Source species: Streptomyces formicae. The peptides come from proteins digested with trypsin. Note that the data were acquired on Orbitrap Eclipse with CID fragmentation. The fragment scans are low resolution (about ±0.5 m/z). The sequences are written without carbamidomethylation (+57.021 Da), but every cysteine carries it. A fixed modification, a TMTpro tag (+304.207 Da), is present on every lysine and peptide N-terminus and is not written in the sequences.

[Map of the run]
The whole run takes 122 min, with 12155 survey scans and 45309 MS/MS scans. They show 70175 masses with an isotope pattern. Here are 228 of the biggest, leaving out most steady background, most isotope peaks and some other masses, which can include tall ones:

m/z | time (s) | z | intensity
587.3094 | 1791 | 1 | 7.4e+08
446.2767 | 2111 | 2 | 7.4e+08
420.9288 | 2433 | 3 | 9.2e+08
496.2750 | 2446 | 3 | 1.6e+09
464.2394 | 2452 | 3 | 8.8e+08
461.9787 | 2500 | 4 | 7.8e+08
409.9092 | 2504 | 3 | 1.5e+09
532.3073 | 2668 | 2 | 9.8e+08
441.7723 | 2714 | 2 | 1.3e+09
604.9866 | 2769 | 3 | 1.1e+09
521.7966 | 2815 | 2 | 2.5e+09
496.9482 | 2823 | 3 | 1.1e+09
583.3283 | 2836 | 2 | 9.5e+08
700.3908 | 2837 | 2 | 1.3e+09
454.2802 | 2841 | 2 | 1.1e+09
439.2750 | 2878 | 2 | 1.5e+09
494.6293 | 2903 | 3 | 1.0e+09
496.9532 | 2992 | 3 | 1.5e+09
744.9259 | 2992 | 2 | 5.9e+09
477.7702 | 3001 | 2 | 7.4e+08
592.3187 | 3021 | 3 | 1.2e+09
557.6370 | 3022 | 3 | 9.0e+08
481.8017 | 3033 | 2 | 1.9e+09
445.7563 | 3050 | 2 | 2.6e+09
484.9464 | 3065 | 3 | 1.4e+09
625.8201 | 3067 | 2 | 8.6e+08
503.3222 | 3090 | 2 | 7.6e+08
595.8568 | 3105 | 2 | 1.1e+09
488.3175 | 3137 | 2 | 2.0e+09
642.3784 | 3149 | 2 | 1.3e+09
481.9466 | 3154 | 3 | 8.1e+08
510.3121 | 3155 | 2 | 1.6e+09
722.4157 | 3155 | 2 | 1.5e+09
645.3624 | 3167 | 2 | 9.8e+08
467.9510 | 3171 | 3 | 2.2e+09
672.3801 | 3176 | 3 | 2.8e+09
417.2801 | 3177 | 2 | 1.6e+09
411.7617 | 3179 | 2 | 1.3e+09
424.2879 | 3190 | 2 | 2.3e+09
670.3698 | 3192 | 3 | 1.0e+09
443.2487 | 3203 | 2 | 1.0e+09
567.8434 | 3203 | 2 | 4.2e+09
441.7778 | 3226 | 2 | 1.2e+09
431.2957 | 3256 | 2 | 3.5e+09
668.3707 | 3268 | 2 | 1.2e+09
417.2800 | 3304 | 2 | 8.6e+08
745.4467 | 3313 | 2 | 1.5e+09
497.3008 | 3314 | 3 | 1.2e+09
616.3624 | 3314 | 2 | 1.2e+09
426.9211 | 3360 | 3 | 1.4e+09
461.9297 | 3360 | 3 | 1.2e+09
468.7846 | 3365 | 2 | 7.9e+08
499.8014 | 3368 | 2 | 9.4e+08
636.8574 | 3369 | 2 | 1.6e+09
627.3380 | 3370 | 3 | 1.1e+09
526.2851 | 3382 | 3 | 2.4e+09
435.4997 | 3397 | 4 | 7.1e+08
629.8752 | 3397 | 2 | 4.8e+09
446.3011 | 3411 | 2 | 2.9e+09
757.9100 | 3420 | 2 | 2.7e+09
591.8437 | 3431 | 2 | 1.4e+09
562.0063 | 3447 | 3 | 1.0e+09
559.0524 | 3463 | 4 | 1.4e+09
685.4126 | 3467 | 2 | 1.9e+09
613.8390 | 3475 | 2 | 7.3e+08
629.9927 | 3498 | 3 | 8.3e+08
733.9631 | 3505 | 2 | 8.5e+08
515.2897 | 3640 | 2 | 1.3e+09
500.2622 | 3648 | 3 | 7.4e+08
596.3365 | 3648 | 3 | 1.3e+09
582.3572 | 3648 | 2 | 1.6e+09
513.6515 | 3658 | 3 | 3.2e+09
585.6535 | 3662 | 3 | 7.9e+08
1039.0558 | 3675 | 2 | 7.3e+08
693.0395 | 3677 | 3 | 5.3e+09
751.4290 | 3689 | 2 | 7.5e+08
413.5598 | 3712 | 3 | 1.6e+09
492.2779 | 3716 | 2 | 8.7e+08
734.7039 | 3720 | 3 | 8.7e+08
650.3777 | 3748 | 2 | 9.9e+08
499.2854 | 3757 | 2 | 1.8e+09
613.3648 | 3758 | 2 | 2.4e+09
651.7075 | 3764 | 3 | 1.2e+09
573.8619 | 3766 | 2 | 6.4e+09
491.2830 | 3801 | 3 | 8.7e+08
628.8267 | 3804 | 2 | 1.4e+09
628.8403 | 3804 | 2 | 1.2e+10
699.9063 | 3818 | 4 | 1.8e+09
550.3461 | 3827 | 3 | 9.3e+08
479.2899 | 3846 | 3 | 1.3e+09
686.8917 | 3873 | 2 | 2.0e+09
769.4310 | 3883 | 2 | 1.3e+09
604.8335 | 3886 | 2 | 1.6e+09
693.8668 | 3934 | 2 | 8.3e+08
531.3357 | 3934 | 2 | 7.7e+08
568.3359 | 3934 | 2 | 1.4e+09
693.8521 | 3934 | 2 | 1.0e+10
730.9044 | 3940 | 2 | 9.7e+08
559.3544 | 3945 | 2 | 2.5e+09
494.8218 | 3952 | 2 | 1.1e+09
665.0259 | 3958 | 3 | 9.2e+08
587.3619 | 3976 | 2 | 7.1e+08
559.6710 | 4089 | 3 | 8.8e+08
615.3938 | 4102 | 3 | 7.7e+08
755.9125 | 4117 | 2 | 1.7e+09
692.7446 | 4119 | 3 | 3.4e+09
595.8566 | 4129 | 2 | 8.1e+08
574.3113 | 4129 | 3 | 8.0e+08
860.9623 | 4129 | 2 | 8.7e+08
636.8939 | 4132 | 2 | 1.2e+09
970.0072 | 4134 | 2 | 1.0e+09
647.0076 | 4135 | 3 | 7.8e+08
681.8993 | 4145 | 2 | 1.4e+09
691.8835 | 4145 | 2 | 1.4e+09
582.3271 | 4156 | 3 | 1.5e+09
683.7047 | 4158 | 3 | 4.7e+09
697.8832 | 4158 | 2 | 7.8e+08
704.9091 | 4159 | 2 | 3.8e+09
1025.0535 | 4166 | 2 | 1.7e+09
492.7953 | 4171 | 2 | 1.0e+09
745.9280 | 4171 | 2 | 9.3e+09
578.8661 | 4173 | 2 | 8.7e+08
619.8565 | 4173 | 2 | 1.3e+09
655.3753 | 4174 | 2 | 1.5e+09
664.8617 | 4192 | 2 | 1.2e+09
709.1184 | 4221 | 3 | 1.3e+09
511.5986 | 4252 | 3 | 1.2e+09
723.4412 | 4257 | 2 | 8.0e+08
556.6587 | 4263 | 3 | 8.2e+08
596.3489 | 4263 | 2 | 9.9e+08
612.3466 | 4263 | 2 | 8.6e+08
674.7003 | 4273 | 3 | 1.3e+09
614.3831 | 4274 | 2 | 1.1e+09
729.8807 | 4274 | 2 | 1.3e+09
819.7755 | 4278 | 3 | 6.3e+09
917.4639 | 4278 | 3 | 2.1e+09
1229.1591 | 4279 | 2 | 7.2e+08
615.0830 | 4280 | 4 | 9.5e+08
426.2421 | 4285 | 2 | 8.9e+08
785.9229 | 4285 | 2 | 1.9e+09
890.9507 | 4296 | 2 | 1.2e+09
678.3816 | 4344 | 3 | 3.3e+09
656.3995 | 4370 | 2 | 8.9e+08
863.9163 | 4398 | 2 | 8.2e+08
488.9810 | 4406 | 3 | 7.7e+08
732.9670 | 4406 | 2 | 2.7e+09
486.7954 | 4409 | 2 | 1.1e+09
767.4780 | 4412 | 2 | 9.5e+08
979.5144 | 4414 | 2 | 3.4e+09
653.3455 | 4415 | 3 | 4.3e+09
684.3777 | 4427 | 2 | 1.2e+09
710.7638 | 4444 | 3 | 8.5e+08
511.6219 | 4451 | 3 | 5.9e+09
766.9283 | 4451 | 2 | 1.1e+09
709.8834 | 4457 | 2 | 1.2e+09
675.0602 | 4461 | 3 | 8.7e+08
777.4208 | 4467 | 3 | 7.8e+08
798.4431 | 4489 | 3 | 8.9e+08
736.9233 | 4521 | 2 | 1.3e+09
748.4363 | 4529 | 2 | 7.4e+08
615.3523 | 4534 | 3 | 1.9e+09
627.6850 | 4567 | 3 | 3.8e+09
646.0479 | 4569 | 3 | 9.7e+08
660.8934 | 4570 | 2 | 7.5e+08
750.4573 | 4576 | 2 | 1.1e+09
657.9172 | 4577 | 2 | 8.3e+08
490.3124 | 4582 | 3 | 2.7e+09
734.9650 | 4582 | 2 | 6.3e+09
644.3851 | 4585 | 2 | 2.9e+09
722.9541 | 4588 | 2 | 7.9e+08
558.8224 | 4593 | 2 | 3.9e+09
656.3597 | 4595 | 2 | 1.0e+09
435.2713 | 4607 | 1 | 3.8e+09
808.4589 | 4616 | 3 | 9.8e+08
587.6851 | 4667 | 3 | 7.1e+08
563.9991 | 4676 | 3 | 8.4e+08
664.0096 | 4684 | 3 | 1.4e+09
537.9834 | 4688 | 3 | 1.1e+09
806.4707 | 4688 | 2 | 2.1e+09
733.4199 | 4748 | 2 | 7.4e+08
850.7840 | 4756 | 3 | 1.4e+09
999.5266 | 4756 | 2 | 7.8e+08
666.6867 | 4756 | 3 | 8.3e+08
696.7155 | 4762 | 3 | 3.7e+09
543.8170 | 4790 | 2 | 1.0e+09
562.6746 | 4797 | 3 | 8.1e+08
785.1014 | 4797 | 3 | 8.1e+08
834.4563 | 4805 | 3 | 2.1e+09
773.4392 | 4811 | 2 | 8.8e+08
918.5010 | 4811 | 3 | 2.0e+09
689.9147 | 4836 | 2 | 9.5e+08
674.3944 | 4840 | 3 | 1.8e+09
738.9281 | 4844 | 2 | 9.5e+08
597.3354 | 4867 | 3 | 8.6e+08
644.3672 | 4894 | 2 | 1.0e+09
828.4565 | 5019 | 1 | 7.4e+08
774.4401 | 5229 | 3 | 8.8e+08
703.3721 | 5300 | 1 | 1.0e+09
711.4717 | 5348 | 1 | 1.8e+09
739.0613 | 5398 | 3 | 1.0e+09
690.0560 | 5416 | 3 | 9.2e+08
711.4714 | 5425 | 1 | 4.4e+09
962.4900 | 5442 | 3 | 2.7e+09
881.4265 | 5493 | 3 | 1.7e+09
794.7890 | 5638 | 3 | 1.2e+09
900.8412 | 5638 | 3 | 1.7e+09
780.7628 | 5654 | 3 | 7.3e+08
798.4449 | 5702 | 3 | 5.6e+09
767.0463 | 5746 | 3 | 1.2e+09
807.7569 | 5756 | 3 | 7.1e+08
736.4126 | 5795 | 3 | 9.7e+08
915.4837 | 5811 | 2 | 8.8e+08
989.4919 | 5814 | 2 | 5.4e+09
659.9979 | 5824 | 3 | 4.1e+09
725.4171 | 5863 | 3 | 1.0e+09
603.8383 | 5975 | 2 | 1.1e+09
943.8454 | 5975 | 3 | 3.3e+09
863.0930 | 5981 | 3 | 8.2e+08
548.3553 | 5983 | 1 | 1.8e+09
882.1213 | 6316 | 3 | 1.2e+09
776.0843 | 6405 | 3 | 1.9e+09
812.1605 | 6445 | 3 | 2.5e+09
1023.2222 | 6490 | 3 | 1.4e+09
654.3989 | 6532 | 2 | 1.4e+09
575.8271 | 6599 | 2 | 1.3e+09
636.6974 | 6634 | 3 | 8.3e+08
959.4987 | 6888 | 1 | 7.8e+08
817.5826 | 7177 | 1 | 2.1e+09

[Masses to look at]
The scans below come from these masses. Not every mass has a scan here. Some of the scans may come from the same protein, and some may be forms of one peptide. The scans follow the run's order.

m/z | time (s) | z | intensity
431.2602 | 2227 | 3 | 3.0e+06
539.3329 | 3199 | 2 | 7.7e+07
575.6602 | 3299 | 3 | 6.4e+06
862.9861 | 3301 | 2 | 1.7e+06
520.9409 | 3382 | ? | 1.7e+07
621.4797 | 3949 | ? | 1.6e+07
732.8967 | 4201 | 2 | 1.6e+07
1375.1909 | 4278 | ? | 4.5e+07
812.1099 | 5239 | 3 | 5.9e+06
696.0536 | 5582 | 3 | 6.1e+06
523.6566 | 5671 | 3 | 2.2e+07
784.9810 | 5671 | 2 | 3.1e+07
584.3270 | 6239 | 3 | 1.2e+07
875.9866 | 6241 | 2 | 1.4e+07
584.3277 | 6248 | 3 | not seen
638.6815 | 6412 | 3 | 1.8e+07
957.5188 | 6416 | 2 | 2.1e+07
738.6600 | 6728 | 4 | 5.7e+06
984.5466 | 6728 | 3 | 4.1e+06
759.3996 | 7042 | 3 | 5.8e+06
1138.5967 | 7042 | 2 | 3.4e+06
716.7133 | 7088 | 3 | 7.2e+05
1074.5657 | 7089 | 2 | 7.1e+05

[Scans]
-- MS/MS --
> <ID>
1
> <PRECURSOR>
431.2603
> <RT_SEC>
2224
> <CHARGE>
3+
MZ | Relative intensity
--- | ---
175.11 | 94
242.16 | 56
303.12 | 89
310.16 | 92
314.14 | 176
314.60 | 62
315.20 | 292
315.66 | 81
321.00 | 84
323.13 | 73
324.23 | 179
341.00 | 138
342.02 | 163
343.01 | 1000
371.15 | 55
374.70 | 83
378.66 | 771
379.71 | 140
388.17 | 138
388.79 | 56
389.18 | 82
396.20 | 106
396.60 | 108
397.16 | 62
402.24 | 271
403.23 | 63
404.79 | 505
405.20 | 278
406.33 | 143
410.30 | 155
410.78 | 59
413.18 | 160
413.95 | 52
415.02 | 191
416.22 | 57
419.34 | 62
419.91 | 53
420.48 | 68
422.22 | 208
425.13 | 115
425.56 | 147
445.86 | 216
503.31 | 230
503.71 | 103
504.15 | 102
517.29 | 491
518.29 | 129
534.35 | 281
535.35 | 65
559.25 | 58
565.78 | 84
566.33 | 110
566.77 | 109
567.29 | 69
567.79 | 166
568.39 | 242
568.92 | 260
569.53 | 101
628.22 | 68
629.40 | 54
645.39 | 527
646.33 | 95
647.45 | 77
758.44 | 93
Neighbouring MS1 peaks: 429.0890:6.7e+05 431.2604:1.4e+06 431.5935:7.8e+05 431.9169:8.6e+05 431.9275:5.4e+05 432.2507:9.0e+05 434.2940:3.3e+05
Rank 1: LARLETER
Chance of being right: 60%
Other contenders: something unlisted (confidence 40%)
Peak assignments: y1+ 175.11, y3+ 405.20, y4+ 534.35, y5++ 324.23, y6++ 402.24, b3+ 645.39, b4+ 758.44, b7++ 559.25, y3-NH3+ 388.17, precursor-H2O+++ 425.56, y4+ M+1 535.35, b3+ M+1 646.33

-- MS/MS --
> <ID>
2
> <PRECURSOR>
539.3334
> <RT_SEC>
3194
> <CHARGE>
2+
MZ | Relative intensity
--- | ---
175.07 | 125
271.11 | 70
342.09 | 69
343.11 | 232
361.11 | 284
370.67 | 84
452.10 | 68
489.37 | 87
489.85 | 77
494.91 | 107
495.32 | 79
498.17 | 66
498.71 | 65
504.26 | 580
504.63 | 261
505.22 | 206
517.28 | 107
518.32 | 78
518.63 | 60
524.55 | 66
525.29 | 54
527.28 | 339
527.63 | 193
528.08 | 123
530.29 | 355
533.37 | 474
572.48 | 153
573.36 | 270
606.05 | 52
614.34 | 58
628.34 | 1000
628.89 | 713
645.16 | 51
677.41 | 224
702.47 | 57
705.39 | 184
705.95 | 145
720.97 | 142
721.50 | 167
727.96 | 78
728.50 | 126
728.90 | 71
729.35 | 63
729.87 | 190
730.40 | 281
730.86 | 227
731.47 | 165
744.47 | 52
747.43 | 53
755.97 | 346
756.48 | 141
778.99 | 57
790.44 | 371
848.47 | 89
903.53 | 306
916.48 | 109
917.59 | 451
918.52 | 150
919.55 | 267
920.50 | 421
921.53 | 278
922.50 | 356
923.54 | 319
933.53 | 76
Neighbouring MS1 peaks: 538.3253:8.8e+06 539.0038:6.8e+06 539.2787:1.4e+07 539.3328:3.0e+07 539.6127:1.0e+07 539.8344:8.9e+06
Rank 1: AETAIIR
Chance of being right: 90%
Peak assignments: y1+ 175.07, y5+ 573.36, y6+ 702.47, b4+ 677.41, b5+ 790.44, b6+ 903.53, y2-NH3+ 271.11, precursor-H2O++ 530.29

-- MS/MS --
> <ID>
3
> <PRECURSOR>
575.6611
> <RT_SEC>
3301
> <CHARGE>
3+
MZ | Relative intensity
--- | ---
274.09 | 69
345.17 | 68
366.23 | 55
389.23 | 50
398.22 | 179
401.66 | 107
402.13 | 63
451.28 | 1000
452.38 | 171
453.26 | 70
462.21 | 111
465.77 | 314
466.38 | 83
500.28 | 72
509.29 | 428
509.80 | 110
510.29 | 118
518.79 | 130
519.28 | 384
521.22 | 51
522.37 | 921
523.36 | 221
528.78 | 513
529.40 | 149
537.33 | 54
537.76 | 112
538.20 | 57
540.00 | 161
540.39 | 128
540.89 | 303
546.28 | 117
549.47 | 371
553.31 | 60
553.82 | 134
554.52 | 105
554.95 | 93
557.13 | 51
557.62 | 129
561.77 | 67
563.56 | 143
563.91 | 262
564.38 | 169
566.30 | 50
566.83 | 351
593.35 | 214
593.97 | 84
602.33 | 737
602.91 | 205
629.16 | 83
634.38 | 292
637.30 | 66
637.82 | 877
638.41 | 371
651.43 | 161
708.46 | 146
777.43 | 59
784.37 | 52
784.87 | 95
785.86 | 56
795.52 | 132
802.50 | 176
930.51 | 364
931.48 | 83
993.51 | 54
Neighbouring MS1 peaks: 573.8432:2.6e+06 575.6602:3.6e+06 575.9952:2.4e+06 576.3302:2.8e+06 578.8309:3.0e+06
Rank 1: LTDPAQSGEAK
Chance of being right: 99%
Peak assignments: y1+ 451.28, y2+ 522.37, y3+ 651.43, y4+ 708.46, y5+ 795.52, y5++ 398.22, y6++ 462.21, y8++ 546.28, b2+ 519.28, b3+ 634.38, b5+ 802.50, b5++ 401.66, b6+ 930.51, b6++ 465.77, b7++ 509.29, b9++ 602.33, b10++ 637.82, y5-H2O+ 777.43, y5-H2O++ 389.23, y8-H2O++ 537.33, b5-H2O+ 784.37, b7-H2O++ 500.28, b8-H2O++ 528.78, b9-H2O++ 593.35, y1+ M+1 452.38, y2+ M+1 523.36, b6+ M+1 931.48

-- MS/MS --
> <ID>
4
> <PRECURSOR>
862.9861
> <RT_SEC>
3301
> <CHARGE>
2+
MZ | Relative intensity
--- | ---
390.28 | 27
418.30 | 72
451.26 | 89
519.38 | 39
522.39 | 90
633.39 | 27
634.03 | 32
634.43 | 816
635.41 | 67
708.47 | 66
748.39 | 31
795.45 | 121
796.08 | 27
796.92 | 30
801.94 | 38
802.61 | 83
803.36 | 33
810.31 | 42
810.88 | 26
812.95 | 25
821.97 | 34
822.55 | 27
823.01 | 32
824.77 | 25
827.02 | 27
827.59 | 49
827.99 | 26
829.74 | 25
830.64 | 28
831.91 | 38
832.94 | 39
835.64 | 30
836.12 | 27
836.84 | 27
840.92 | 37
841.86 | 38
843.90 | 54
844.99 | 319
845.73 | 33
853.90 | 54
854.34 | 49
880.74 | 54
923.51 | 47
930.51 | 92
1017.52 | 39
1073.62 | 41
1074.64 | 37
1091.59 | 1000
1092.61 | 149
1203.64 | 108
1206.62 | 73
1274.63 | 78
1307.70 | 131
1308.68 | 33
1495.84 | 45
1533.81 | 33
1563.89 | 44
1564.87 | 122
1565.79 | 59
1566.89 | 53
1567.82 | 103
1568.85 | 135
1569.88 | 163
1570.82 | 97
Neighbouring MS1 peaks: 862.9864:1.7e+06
Same neutral mass as scan 3, at another charge and at about the same time. Recurring here: that scan's b2+, b3+, b5+, b6+, y1+, y2+, y4+ and y5+.
Rank 1: LTDPAQSGEAK
Chance of being right: 99%
Peak assignments: y1+ 451.26, y2+ 522.39, y4+ 708.47, y5+ 795.45, y6+ 923.51, y8+ 1091.59, y9+ 1206.62, y10+ 1307.70, b1+ 418.30, b2+ 519.38, b3+ 634.43, b5+ 802.61, b6+ 930.51, b7+ 1017.52, b9+ 1203.64, b10+ 1274.63, y3-H2O+ 633.39, y8-H2O+ 1073.62, a1+ 390.28, b3+ M+1 635.41, y8+ M+1 1092.61, y10+ M+1 1308.68

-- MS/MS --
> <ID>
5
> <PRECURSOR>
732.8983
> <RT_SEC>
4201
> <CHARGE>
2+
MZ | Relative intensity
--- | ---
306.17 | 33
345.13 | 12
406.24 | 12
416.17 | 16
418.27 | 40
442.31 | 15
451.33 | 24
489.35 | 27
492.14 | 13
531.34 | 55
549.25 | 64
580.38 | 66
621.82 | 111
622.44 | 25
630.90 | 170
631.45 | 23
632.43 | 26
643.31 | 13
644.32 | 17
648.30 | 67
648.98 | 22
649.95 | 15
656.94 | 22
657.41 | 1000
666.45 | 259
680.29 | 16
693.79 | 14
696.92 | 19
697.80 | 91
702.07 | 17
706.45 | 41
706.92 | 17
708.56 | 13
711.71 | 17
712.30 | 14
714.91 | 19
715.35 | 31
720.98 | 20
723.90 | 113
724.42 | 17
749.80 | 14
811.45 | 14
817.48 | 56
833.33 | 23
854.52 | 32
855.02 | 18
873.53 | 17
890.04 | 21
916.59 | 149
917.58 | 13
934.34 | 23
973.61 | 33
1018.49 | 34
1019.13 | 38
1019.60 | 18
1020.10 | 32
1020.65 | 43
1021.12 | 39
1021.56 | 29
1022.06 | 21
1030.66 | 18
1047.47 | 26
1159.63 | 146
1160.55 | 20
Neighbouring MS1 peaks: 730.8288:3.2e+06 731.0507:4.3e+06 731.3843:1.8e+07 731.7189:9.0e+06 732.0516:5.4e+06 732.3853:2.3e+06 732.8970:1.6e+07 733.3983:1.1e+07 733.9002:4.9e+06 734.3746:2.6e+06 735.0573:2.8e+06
Rank 1: LLTGQVGGETAD
Chance of being right: 99%
Peak assignments: y3+ 306.17, y6+ 549.25, y7+ 648.30, y9+ 833.33, y10+ 934.34, y11+ 1047.47, b1+ 418.27, b3+ 632.43, b5+ 817.48, b6+ 916.59, b7+ 973.61, b9+ 1159.63, precursor-H2O++ 723.90, b6+ M+1 917.58, b9+ M+1 1160.55

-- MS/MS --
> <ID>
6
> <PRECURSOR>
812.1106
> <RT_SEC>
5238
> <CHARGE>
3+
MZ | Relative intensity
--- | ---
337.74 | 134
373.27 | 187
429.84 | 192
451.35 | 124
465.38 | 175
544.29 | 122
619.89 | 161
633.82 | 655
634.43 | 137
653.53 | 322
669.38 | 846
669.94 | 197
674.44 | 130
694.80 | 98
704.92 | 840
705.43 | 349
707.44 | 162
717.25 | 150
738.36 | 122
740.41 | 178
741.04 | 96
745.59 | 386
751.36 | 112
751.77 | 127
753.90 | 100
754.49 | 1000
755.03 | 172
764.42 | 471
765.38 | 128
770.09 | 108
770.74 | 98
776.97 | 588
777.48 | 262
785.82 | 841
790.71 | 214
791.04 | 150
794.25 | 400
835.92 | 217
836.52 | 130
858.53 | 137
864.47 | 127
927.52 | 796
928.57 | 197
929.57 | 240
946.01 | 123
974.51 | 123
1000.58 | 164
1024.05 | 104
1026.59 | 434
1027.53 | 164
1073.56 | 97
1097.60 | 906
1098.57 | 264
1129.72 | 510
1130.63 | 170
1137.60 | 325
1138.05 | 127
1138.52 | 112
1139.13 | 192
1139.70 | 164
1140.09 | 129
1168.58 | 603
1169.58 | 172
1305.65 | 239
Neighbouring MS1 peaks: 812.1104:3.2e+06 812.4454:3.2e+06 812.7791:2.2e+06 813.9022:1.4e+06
Rank 1: AVQAALAAEHAAVYGYGVVGGR
Chance of being right: 99%
Peak assignments: y6+ 544.29, y7+ 707.44, y8+ 764.42, y9+ 927.52, y10+ 1026.59, y11+ 1097.60, y12+ 1168.58, y13+ 1305.65, y13++ 653.53, b4+ 674.44, b6+ 858.53, b7+ 929.57, b8+ 1000.58, b9+ 1129.72, b10++ 633.82, b11++ 669.38, b12++ 704.92, b13++ 754.49, b14++ 835.92, b15++ 864.47, b16++ 946.01, b17++ 974.51, b18++ 1024.05, b19++ 1073.56, b5+ or b13-H2O++ 745.59, y8+ M+1 765.38, y9+ M+1 928.57, y10+ M+1 1027.53, y11+ M+1 1098.57, y12+ M+1 1169.58

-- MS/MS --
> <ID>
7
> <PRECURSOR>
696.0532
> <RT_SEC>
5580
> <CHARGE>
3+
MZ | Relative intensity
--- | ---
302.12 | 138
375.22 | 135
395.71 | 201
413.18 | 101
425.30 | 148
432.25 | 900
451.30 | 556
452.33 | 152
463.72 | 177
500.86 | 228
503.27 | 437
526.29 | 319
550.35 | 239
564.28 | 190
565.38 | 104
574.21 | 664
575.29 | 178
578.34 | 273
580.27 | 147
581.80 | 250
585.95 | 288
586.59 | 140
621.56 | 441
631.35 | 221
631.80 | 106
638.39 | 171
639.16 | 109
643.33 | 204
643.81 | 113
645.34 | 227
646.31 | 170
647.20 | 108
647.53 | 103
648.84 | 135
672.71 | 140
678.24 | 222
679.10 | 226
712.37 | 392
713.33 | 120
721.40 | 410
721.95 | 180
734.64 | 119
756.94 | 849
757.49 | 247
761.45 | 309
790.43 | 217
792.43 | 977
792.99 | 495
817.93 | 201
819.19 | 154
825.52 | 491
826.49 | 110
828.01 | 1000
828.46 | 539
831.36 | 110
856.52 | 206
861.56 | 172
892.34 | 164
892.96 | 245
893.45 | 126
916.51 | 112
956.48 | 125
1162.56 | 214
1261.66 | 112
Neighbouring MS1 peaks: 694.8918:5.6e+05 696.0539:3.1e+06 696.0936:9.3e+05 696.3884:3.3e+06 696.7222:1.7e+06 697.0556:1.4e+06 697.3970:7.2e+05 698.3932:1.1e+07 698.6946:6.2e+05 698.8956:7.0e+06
Rank 1: CLLVADEGVLWTLHR
Chance of being right: 90%
Peak assignments: y3+ 425.30, y4+ 526.29, y5+ 712.37, y6+ 825.52, y11++ 648.84, b2+ 578.34, b4+ 790.43, b5+ 861.56, b8+ 1162.56, b8++ 581.80, b9+ 1261.66, b9++ 631.35, b12++ 831.36, b14++ 956.48, b10-H2O++ 679.10, a2+ 550.35, y5+ M+1 713.33, y6+ M+1 826.49

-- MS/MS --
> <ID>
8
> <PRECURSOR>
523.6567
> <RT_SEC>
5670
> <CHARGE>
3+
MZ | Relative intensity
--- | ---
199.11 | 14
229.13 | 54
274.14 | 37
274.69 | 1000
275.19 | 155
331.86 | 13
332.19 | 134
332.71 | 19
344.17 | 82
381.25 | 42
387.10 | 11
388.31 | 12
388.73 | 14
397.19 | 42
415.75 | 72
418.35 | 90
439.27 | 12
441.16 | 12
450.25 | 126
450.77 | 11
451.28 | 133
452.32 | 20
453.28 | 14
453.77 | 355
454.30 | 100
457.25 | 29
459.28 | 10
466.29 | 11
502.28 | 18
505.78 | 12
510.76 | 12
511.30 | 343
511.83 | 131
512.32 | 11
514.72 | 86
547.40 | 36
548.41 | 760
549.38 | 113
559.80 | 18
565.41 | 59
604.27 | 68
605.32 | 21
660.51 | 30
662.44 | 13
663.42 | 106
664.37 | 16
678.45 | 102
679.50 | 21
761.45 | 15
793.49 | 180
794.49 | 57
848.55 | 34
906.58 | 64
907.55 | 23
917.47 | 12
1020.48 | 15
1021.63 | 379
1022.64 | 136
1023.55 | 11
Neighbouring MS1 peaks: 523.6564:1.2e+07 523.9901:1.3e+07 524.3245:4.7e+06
Rank 1: IFLDLDPK
Chance of being right: 99%
Peak assignments: y1+ 451.28, y2+ 548.41, y2++ 274.69, y3+ 663.42, y3++ 332.19, b1+ 418.35, b2+ 565.41, b3+ 678.45, b4+ 793.49, b4++ 397.19, b5+ 906.58, b5++ 453.77, b6+ 1021.63, b6++ 511.30, b2-H2O+ 547.40, b3-H2O+ 660.51, y1+ M+1 452.32, y2+ M+1 549.38, y3+ M+1 664.37, b3+ M+1 679.50, b4+ M+1 794.49, b5+ M+1 907.55, b6+ M+1 1022.64

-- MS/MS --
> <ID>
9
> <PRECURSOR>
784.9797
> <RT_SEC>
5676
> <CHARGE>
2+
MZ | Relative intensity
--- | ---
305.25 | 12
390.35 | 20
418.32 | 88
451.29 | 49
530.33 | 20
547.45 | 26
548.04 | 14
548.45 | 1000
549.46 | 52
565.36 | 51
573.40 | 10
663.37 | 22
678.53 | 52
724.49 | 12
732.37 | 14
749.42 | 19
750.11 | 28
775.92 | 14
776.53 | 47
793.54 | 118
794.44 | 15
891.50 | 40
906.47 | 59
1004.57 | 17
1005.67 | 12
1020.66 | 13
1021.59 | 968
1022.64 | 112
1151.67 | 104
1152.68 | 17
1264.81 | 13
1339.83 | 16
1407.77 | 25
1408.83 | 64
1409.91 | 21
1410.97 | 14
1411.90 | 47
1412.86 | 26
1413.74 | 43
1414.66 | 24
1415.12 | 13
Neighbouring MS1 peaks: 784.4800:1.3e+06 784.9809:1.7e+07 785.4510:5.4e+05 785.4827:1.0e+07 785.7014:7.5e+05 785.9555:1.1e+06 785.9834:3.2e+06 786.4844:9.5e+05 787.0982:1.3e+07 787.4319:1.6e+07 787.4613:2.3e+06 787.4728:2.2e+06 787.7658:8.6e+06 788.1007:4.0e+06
The same neutral mass as scan 8, in a different charge state and at about the same time. Recurring here: scan 8's b2+, b3+, b4+, b5+, b6+, y1+, y2+ and y3+.
Rank 1: IFLDLDPK
Chance of being right: 99%
Peak assignments: y1+ 451.29, y2+ 548.45, y3+ 663.37, y5+ 891.50, y7+ 1151.67, b1+ 418.32, b2+ 565.36, b3+ 678.53, b4+ 793.54, b5+ 906.47, b6+ 1021.59, y2-H2O+ 530.33, b2-H2O+ 547.45, a1+ 390.35, y2+ M+1 549.46, b4+ M+1 794.44, b6+ M+1 1022.64, y7+ M+1 1152.68

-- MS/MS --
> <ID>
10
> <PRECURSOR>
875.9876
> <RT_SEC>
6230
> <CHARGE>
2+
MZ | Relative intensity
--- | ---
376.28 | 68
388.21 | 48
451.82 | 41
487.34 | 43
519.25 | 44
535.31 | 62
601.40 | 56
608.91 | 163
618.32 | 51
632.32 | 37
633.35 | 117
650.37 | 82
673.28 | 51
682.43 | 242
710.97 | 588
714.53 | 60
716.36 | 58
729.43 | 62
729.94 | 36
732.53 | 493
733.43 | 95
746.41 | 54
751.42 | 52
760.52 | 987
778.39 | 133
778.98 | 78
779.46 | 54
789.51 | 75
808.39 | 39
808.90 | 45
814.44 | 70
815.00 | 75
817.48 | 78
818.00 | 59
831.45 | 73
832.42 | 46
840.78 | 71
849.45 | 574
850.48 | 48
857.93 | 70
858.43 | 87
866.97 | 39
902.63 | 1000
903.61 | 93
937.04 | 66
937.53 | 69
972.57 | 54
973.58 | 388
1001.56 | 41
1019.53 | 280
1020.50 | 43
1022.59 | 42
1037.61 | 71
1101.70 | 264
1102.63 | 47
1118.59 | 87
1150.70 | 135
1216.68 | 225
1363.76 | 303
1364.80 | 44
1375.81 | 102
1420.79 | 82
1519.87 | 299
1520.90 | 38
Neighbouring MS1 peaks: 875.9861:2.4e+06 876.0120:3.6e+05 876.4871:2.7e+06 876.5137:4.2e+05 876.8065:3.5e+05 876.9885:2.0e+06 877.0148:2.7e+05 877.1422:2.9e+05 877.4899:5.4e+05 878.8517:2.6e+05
Rank 1: ASGLVGIAQDFGVNV
Chance of being right: 99%
Peak assignments: y4+ 388.21, y5+ 535.31, y6+ 650.37, y7+ 778.39, y8+ 849.45, y10+ 1019.53, y11+ 1118.59, y14+ 1375.81, b1+ 376.28, b5+ 732.53, b6+ 789.51, b7+ 902.63, b8+ 973.58, b9+ 1101.70, b10+ 1216.68, b11+ 1363.76, b12+ 1420.79, b13+ 1519.87, y6-H2O+ 632.32, y8-H2O+ 831.45, y10-H2O+ 1001.56, b5-H2O+ 714.53, b4+ or y6-NH3+ 633.35, precursor-H2O++ 866.97, b5+ M+1 733.43, y8+ M+1 850.48, b7+ M+1 903.61, y10+ M+1 1020.50, b9+ M+1 1102.63, b11+ M+1 1364.80, b13+ M+1 1520.90

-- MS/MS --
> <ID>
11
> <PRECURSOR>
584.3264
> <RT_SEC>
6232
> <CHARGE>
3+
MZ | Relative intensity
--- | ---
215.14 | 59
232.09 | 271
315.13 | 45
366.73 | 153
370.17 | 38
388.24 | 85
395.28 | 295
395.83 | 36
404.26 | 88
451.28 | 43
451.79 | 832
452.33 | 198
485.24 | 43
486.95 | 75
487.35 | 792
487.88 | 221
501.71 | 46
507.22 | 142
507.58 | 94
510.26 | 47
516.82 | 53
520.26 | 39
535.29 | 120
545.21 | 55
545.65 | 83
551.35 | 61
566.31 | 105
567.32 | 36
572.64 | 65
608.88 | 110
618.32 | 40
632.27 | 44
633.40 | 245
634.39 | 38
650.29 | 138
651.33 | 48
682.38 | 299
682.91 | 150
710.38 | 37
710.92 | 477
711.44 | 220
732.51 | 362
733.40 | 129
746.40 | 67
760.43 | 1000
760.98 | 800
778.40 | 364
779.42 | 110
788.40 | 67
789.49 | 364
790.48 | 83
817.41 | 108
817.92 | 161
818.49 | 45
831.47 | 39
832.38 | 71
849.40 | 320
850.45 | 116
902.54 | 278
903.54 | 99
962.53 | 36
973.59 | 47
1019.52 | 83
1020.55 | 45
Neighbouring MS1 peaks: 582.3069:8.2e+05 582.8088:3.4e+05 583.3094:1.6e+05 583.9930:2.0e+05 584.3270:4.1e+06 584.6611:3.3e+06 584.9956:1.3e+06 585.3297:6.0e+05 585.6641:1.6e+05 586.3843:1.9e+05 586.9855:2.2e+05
Same neutral mass as scan 10, in a different charge state and at about the same time. Recurring here: scan 10's b7+, b8+, y4+, y5+, y6+, y7+, y8+ and y10+.
Rank 1: ASGLVGIAQDFGVNV
Chance of being right: 99%
Peak assignments: y2+ 232.09, y4+ 388.24, y5+ 535.29, y6+ 650.29, y7+ 778.40, y8+ 849.40, y9+ 962.53, y10+ 1019.52, b3+ 520.26, b4+ 633.40, b5+ 732.51, b5++ 366.73, b6+ 789.49, b6++ 395.28, b7+ 902.54, b7++ 451.79, b8+ 973.59, b8++ 487.35, b9++ 551.35, b10++ 608.88, b11++ 682.38, b12++ 710.92, b13++ 760.43, b14++ 817.92, y2-NH3+ 215.14, y4-H2O+ 370.17, y6-H2O+ 632.27, y8-NH3+ 832.38, b4+ M+1 634.39, y6+ M+1 651.33, b5+ M+1 733.40, y7+ M+1 779.42, b6+ M+1 790.48, y8+ M+1 850.45, b7+ M+1 903.54, y10+ M+1 1020.55

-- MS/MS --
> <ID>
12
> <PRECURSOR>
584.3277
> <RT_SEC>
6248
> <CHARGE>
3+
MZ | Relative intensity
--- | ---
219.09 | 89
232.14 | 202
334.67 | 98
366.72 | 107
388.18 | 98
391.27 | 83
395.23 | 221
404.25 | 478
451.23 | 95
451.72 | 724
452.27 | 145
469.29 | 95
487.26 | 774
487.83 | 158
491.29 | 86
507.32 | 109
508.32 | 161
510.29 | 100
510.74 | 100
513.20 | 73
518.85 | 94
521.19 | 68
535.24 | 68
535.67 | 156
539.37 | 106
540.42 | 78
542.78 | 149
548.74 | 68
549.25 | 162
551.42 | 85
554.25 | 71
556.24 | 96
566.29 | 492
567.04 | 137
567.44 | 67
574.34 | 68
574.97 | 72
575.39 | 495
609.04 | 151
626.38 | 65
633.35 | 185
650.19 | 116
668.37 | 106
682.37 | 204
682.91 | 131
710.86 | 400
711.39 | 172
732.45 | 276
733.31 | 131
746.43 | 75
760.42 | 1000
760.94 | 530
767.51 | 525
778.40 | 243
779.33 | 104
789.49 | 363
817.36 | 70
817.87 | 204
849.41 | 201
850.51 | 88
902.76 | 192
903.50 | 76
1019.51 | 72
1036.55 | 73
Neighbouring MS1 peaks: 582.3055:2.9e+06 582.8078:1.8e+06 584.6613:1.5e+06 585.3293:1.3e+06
Same neutral mass as scan 10, at another charge and at about the same time. The peaks in common include scan 10's b5+, b6+, y4+, y5+, y6+, y7+, y8+ and y10+.
Rank 1: ASGLVGIAQDFGVNV
Chance of being right: 99%
Peak assignments: y2+ 232.14, y4+ 388.18, y5+ 535.24, y6+ 650.19, y7+ 778.40, y8+ 849.41, y10+ 1019.51, b4+ 633.35, b5+ 732.45, b6+ 789.49, b7++ 451.72, b8++ 487.26, b9++ 551.42, b10++ 609.04, b11++ 682.37, b12++ 710.86, b13++ 760.42, b14++ 817.36, b5+ M+1 733.31, y7+ M+1 779.33, y8+ M+1 850.51

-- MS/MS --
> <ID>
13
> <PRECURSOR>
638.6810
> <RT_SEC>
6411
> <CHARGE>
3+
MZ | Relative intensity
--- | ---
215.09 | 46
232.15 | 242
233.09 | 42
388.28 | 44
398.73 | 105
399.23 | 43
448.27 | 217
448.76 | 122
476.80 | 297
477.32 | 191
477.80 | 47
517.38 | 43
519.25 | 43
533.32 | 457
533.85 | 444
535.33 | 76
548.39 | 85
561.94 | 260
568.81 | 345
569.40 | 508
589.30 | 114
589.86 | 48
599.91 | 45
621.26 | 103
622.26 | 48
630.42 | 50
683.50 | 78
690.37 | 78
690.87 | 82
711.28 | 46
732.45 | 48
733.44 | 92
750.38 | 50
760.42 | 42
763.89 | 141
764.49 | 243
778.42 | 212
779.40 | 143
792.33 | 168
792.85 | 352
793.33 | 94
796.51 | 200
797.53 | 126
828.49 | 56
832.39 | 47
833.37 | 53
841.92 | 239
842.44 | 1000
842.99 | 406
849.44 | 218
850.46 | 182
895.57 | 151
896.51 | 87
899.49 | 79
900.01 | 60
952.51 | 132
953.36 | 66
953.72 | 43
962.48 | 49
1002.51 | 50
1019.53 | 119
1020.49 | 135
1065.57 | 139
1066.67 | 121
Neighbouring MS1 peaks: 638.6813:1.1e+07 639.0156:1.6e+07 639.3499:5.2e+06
Relative to scan 12, the neutral mass is about 163.06 Da heavier. Recurring here: that scan's y2+, y4+, y5+, y7+, y8+ and y10+. Moved by the same mass, divided by the ion's charge: that scan's b4+ to 796.51 (b5+ here), b5+ to 895.57 (b6+ here), b6+ to 952.51 (b7+ here), b7++ to 533.32 (b8++ here), b8++ to 568.81 (b9++ here).
Rank 1: YASGLVGIAQDFGVNV
Chance of being right: 90%
Peak assignments: y2+ 232.15, y4+ 388.28, y5+ 535.33, y7+ 778.42, y8+ 849.44, y9+ 962.48, y10+ 1019.53, b4+ 683.50, b5+ 796.51, b5++ 398.73, b6+ 895.57, b6++ 448.27, b7+ 952.51, b7++ 476.80, b8+ 1065.57, b8++ 533.32, b9++ 568.81, b11++ 690.87, b12++ 763.89, b13++ 792.85, b14++ 842.44, y2-NH3+ 215.09, y5-H2O+ 517.38, y7-H2O+ 760.42, y8-NH3+ 832.39, y10-NH3+ 1002.51, b5+ M+1 797.53, b6+ M+1 896.51, b7+ M+1 953.36

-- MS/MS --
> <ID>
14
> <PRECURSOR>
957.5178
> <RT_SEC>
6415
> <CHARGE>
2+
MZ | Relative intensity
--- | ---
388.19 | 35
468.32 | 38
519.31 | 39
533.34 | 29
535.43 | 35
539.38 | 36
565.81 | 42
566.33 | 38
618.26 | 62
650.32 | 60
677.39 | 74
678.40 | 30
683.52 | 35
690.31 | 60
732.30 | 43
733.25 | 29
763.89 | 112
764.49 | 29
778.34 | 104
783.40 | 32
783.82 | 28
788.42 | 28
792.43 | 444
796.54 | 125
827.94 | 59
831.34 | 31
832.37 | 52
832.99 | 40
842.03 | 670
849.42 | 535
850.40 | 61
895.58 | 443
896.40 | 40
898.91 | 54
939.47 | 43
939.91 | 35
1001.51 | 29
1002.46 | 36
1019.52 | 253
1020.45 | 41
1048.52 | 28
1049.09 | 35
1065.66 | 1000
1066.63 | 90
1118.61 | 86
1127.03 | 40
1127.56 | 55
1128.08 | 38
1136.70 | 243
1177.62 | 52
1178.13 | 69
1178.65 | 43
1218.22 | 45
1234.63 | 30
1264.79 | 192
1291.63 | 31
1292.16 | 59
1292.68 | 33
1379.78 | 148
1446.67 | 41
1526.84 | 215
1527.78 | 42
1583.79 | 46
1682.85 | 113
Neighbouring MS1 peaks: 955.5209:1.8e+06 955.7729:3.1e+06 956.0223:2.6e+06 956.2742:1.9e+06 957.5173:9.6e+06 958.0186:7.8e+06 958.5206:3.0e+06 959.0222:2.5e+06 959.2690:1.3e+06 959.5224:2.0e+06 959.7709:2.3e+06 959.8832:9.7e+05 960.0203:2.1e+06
Same neutral mass as scan 13, in a different charge state and at about the same time. Recurring here: that scan's b5+, b6+, b8+, y4+, y5+, y7+, y8+ and y10+.
Rank 1: YASGLVGIAQDFGVNV
Chance of being right: 99%
Peak assignments: y4+ 388.19, y5+ 535.43, y6+ 650.32, y7+ 778.34, y8+ 849.42, y10+ 1019.52, y11+ 1118.61, b1+ 468.32, b2+ 539.38, b4+ 683.52, b5+ 796.54, b6+ 895.58, b8+ 1065.66, b9+ 1136.70, b10+ 1264.79, b11+ 1379.78, b12+ 1526.84, b13+ 1583.79, b14+ 1682.85, y8-H2O+ 831.34, y8-NH3+ 832.37, y10-H2O+ 1001.51, y10-NH3+ 1002.46, y8+ M+1 850.40, b6+ M+1 896.40, y10+ M+1 1020.45, b8+ M+1 1066.63, b12+ M+1 1527.78

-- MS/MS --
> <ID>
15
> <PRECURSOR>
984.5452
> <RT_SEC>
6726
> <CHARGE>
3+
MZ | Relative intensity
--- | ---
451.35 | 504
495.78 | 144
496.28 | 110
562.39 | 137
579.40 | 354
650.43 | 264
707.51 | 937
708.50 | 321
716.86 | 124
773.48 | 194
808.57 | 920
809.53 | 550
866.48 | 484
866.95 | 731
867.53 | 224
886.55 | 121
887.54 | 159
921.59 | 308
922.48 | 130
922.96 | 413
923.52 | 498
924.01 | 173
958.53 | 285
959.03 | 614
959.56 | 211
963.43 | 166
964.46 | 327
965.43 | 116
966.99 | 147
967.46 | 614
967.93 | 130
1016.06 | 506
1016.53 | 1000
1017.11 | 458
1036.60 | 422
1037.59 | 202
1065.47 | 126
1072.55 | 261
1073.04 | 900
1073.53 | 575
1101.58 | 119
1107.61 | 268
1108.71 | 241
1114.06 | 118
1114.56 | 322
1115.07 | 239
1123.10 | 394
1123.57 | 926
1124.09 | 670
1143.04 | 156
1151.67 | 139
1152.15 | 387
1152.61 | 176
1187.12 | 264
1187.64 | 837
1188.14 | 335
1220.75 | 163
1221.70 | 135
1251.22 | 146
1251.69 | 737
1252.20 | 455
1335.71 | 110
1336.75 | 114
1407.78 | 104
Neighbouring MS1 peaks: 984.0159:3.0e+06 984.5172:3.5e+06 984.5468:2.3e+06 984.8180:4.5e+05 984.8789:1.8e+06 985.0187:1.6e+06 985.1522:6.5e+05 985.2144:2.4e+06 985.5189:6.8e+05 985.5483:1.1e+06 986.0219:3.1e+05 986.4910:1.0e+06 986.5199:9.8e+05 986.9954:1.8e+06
Rank 1: SRDLVDALEELADLADLTGAQK
Chance of being right: 99%
Peak assignments: y1+ 451.35, y2+ 579.40, y3+ 650.43, y4+ 707.51, y5+ 808.57, y6+ 921.59, y7+ 1036.60, y8+ 1107.61, y9+ 1220.75, y10+ 1335.71, b6++ 495.78, b10++ 716.86, b11++ 773.48, b13++ 866.95, b14++ 922.96, b15++ 958.53, b16++ 1016.53, b17++ 1073.04, b18++ 1123.57, b19++ 1151.67, b20++ 1187.12, b21++ 1251.22, y2-NH3+ 562.39, y4+ M+1 708.50, y5+ M+1 809.53, y6+ M+1 922.48, y7+ M+1 1037.59, y9+ M+1 1221.70, y10+ M+1 1336.75

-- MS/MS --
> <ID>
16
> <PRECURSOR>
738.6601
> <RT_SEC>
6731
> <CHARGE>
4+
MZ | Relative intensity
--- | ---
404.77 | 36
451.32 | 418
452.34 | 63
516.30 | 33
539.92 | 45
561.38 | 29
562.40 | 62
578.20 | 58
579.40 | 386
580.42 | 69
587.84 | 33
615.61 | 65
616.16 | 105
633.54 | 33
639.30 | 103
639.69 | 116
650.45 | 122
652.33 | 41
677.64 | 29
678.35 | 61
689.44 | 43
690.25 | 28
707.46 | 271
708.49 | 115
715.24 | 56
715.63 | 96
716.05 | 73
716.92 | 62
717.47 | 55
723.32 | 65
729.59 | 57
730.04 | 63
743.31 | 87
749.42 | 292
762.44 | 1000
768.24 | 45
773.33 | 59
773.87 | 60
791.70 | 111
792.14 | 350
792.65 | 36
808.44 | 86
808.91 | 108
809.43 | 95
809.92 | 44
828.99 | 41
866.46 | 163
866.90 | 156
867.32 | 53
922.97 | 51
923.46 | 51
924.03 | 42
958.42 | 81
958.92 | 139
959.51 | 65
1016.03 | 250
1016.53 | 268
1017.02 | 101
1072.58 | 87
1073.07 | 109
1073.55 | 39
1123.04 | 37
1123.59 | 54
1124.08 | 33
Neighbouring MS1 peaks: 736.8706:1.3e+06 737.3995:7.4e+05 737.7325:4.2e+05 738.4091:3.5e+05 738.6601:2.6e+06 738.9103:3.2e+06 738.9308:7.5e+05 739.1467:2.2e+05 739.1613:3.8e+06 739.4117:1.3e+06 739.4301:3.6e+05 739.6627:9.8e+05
The same neutral mass as scan 15, in a different charge state and at about the same time. Recurring here: that scan's b15++, b16++, b17++, y1+, y2+, y3+, y4+ and y5+.
Rank 1: SRDLVDALEELADLADLTGAQK
Chance of being right: 99%
Peak assignments: y1+ 451.32, y2+ 579.40, y3+ 650.45, y4+ 707.46, y5+ 808.44, y5++ 404.77, b8++ 587.84, b12++ 808.91, b13++ 866.46, b15++ 958.92, b16++ 1016.53, b17++ 1073.07, y2-H2O+ 561.38, y2-NH3+ 562.40, y4-H2O+ 689.44, y1+ M+1 452.34, y2+ M+1 580.42, y4+ M+1 708.49

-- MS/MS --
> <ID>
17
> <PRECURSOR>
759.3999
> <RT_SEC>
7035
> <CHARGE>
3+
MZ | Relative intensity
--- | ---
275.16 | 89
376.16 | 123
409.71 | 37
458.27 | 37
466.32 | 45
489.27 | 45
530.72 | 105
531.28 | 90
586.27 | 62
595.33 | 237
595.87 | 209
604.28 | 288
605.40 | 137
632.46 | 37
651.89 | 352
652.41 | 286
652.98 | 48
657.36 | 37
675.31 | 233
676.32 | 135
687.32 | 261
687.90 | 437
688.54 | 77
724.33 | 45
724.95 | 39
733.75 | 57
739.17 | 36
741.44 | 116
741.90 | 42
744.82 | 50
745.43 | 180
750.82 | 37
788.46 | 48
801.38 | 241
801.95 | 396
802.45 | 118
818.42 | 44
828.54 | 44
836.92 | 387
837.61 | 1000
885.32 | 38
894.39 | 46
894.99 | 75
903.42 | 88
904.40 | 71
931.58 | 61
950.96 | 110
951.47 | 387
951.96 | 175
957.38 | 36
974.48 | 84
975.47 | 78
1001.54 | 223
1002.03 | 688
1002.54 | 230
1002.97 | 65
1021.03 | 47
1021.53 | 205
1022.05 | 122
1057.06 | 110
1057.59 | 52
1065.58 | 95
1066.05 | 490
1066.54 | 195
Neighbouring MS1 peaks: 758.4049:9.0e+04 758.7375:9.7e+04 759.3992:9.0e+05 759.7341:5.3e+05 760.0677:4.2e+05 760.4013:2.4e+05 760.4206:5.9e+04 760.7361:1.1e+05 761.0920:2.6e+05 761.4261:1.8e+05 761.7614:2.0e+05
Rank 1: DLVDALEELADLADLTGAQ
Chance of being right: 90%
Peak assignments: y3+ 275.16, y4+ 376.16, y5+ 489.27, y6+ 604.28, y7+ 675.31, y8+ 788.46, y9+ 903.42, y10+ 974.48, b3+ 632.46, b5+ 818.42, b6+ 931.58, b9++ 651.89, b10++ 687.32, b12++ 801.38, b13++ 836.92, b15++ 951.47, b16++ 1002.03, b18++ 1066.05, y6-H2O+ 586.27, y7-H2O+ 657.36, b17-H2O++ 1021.03, y6+ M+1 605.40, y7+ M+1 676.32

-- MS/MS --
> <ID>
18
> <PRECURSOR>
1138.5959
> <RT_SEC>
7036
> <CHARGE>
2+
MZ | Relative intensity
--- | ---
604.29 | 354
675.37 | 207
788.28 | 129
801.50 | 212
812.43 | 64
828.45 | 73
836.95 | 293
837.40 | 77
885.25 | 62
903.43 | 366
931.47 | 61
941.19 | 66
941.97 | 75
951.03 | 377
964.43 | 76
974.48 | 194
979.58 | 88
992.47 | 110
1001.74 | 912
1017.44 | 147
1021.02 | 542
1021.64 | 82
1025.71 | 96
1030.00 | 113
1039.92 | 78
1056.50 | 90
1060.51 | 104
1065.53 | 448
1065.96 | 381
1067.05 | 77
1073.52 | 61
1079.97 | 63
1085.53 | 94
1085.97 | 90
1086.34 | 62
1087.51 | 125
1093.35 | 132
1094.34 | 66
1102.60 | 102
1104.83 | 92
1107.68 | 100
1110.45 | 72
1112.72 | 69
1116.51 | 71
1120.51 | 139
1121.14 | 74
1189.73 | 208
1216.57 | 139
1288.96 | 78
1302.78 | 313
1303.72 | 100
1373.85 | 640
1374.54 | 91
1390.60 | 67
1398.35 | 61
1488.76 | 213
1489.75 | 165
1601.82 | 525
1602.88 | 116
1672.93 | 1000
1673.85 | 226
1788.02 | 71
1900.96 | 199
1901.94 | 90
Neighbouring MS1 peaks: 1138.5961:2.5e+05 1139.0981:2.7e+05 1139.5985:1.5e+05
The same neutral mass as scan 17, in a different charge state and at about the same time. Recurring here: scan 17's b6+, y6+, y7+, y8+, y9+ and y10+.
Rank 1: DLVDALEELADLADLTGAQ
Chance of being right: 99%
Peak assignments: y6+ 604.29, y7+ 675.37, y8+ 788.28, y9+ 903.43, y10+ 974.48, y11+ 1087.51, y12+ 1216.57, b6+ 931.47, b7+ 1060.51, b8+ 1189.73, b9+ 1302.78, b10+ 1373.85, b11+ 1488.76, b12+ 1601.82, b13+ 1672.93, b14+ 1788.02, b15+ 1900.96, b9+ M+1 1303.72, b11+ M+1 1489.75, b12+ M+1 1602.88, b13+ M+1 1673.85, b15+ M+1 1901.94

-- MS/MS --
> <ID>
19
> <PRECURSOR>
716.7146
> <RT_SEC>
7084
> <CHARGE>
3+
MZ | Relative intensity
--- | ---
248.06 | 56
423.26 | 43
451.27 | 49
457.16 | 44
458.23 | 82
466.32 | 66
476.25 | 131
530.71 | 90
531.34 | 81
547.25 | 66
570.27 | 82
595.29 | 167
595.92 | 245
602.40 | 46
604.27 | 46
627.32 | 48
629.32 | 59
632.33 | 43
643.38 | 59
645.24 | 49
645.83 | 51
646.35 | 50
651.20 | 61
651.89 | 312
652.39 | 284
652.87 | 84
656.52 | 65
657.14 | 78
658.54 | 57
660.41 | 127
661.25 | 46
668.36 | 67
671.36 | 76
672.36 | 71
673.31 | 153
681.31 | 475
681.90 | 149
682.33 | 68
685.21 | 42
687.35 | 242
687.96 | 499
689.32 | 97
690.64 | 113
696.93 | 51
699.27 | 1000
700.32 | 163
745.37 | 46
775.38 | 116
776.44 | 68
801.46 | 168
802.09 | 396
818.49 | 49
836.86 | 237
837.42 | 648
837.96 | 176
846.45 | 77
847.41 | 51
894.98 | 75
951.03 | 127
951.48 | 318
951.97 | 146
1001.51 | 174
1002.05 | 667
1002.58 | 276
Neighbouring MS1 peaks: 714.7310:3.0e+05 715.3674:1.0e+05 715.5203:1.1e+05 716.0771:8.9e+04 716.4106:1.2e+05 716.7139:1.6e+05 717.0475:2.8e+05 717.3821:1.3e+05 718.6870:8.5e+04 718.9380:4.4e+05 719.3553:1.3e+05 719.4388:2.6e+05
Relative to scan 18, this peptide measures about 128.06 Da lighter. Moved by the same mass: that scan's y6+ to 476.25 (y5+ here), y7+ to 547.25 (y6+ here), y8+ to 660.41 (y7+ here), y9+ to 775.38 (y8+ here), y10+ to 846.45 (y9+ here).
Rank 1: DLVDALEELADLADLTGA
Chance of being right: 90%
Peak assignments: y3+ 248.06, y5+ 476.25, y6+ 547.25, y7+ 660.41, y8+ 775.38, y9+ 846.45, b3+ 632.33, b5+ 818.49, b9++ 651.89, b10++ 687.35, b12++ 801.46, b13++ 837.42, b15++ 951.48, b16++ 1001.51, y5-H2O+ 458.23, y7+ M+1 661.25, y8+ M+1 776.44, y9+ M+1 847.41

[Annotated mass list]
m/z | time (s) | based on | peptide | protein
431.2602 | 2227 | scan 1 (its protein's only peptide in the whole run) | LARLETER (uncertain) | Winged helix-turn-helix transcriptional regulator (A0ABY3WCW6), if the peptide is right (rests on one peptide)
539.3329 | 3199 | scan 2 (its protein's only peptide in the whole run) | AETAIIR | Uncharacterized protein, similar to the N-terminal domain of Lon protease (A0A291Q6E1) (rests on one peptide)
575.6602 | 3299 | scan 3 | LTDPAQSGEAK | atpH
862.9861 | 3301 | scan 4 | LTDPAQSGEAK | atpH
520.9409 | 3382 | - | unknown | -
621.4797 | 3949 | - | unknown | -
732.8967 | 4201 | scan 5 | LLTGQVGGETAD | atpH
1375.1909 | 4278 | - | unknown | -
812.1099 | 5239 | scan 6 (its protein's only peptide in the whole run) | AVQAALAAEHAAVYGYGVVGGR | DUF4439 domain-containing protein (A0A291QHA0) (rests on one peptide)
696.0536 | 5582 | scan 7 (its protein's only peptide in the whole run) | CLLVADEGVLWTLHR | Peptidase U32 (A0ABY3WJV5) (rests on one peptide)
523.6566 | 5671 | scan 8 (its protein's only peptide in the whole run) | IFLDLDPK | Lipoprotein (A0A291QDW9) (rests on one peptide)
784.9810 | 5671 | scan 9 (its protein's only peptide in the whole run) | IFLDLDPK | Lipoprotein (A0A291QDW9) (rests on one peptide)
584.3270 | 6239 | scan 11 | ASGLVGIAQDFGVNV | Tellurium resistance protein TerD (A0A291QB67)
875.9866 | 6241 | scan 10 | ASGLVGIAQDFGVNV | Tellurium resistance protein TerD (A0A291QB67)
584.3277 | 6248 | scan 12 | ASGLVGIAQDFGVNV | Tellurium resistance protein TerD (A0A291QB67)
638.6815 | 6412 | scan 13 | YASGLVGIAQDFGVNV | Tellurium resistance protein TerD (A0A291QB67)
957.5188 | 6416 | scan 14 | YASGLVGIAQDFGVNV | Tellurium resistance protein TerD (A0A291QB67)
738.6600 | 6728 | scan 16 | SRDLVDALEELADLADLTGAQK | atpH
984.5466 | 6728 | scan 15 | SRDLVDALEELADLADLTGAQK | atpH
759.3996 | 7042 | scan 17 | DLVDALEELADLADLTGAQ | atpH
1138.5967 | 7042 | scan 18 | DLVDALEELADLADLTGAQ | atpH
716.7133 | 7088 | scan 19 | DLVDALEELADLADLTGA | atpH
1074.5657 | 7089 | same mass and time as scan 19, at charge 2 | DLVDALEELADLADLTGA | atpH

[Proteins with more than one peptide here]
- Scans 3, 4, 5, 15, 16, 17, 18 and 19: 5 peptides of ATP synthase subunit delta (atpH, A0A291QG59). These scans cover residues 53-63, 70-81 and 94-115 of its 274 residues.
- Scans 10, 11, 12, 13 and 14: 2 peptides of Tellurium resistance protein TerD (KY5_3687, A0A291QB67). These scans cover residues 176-191 of its 191 residues.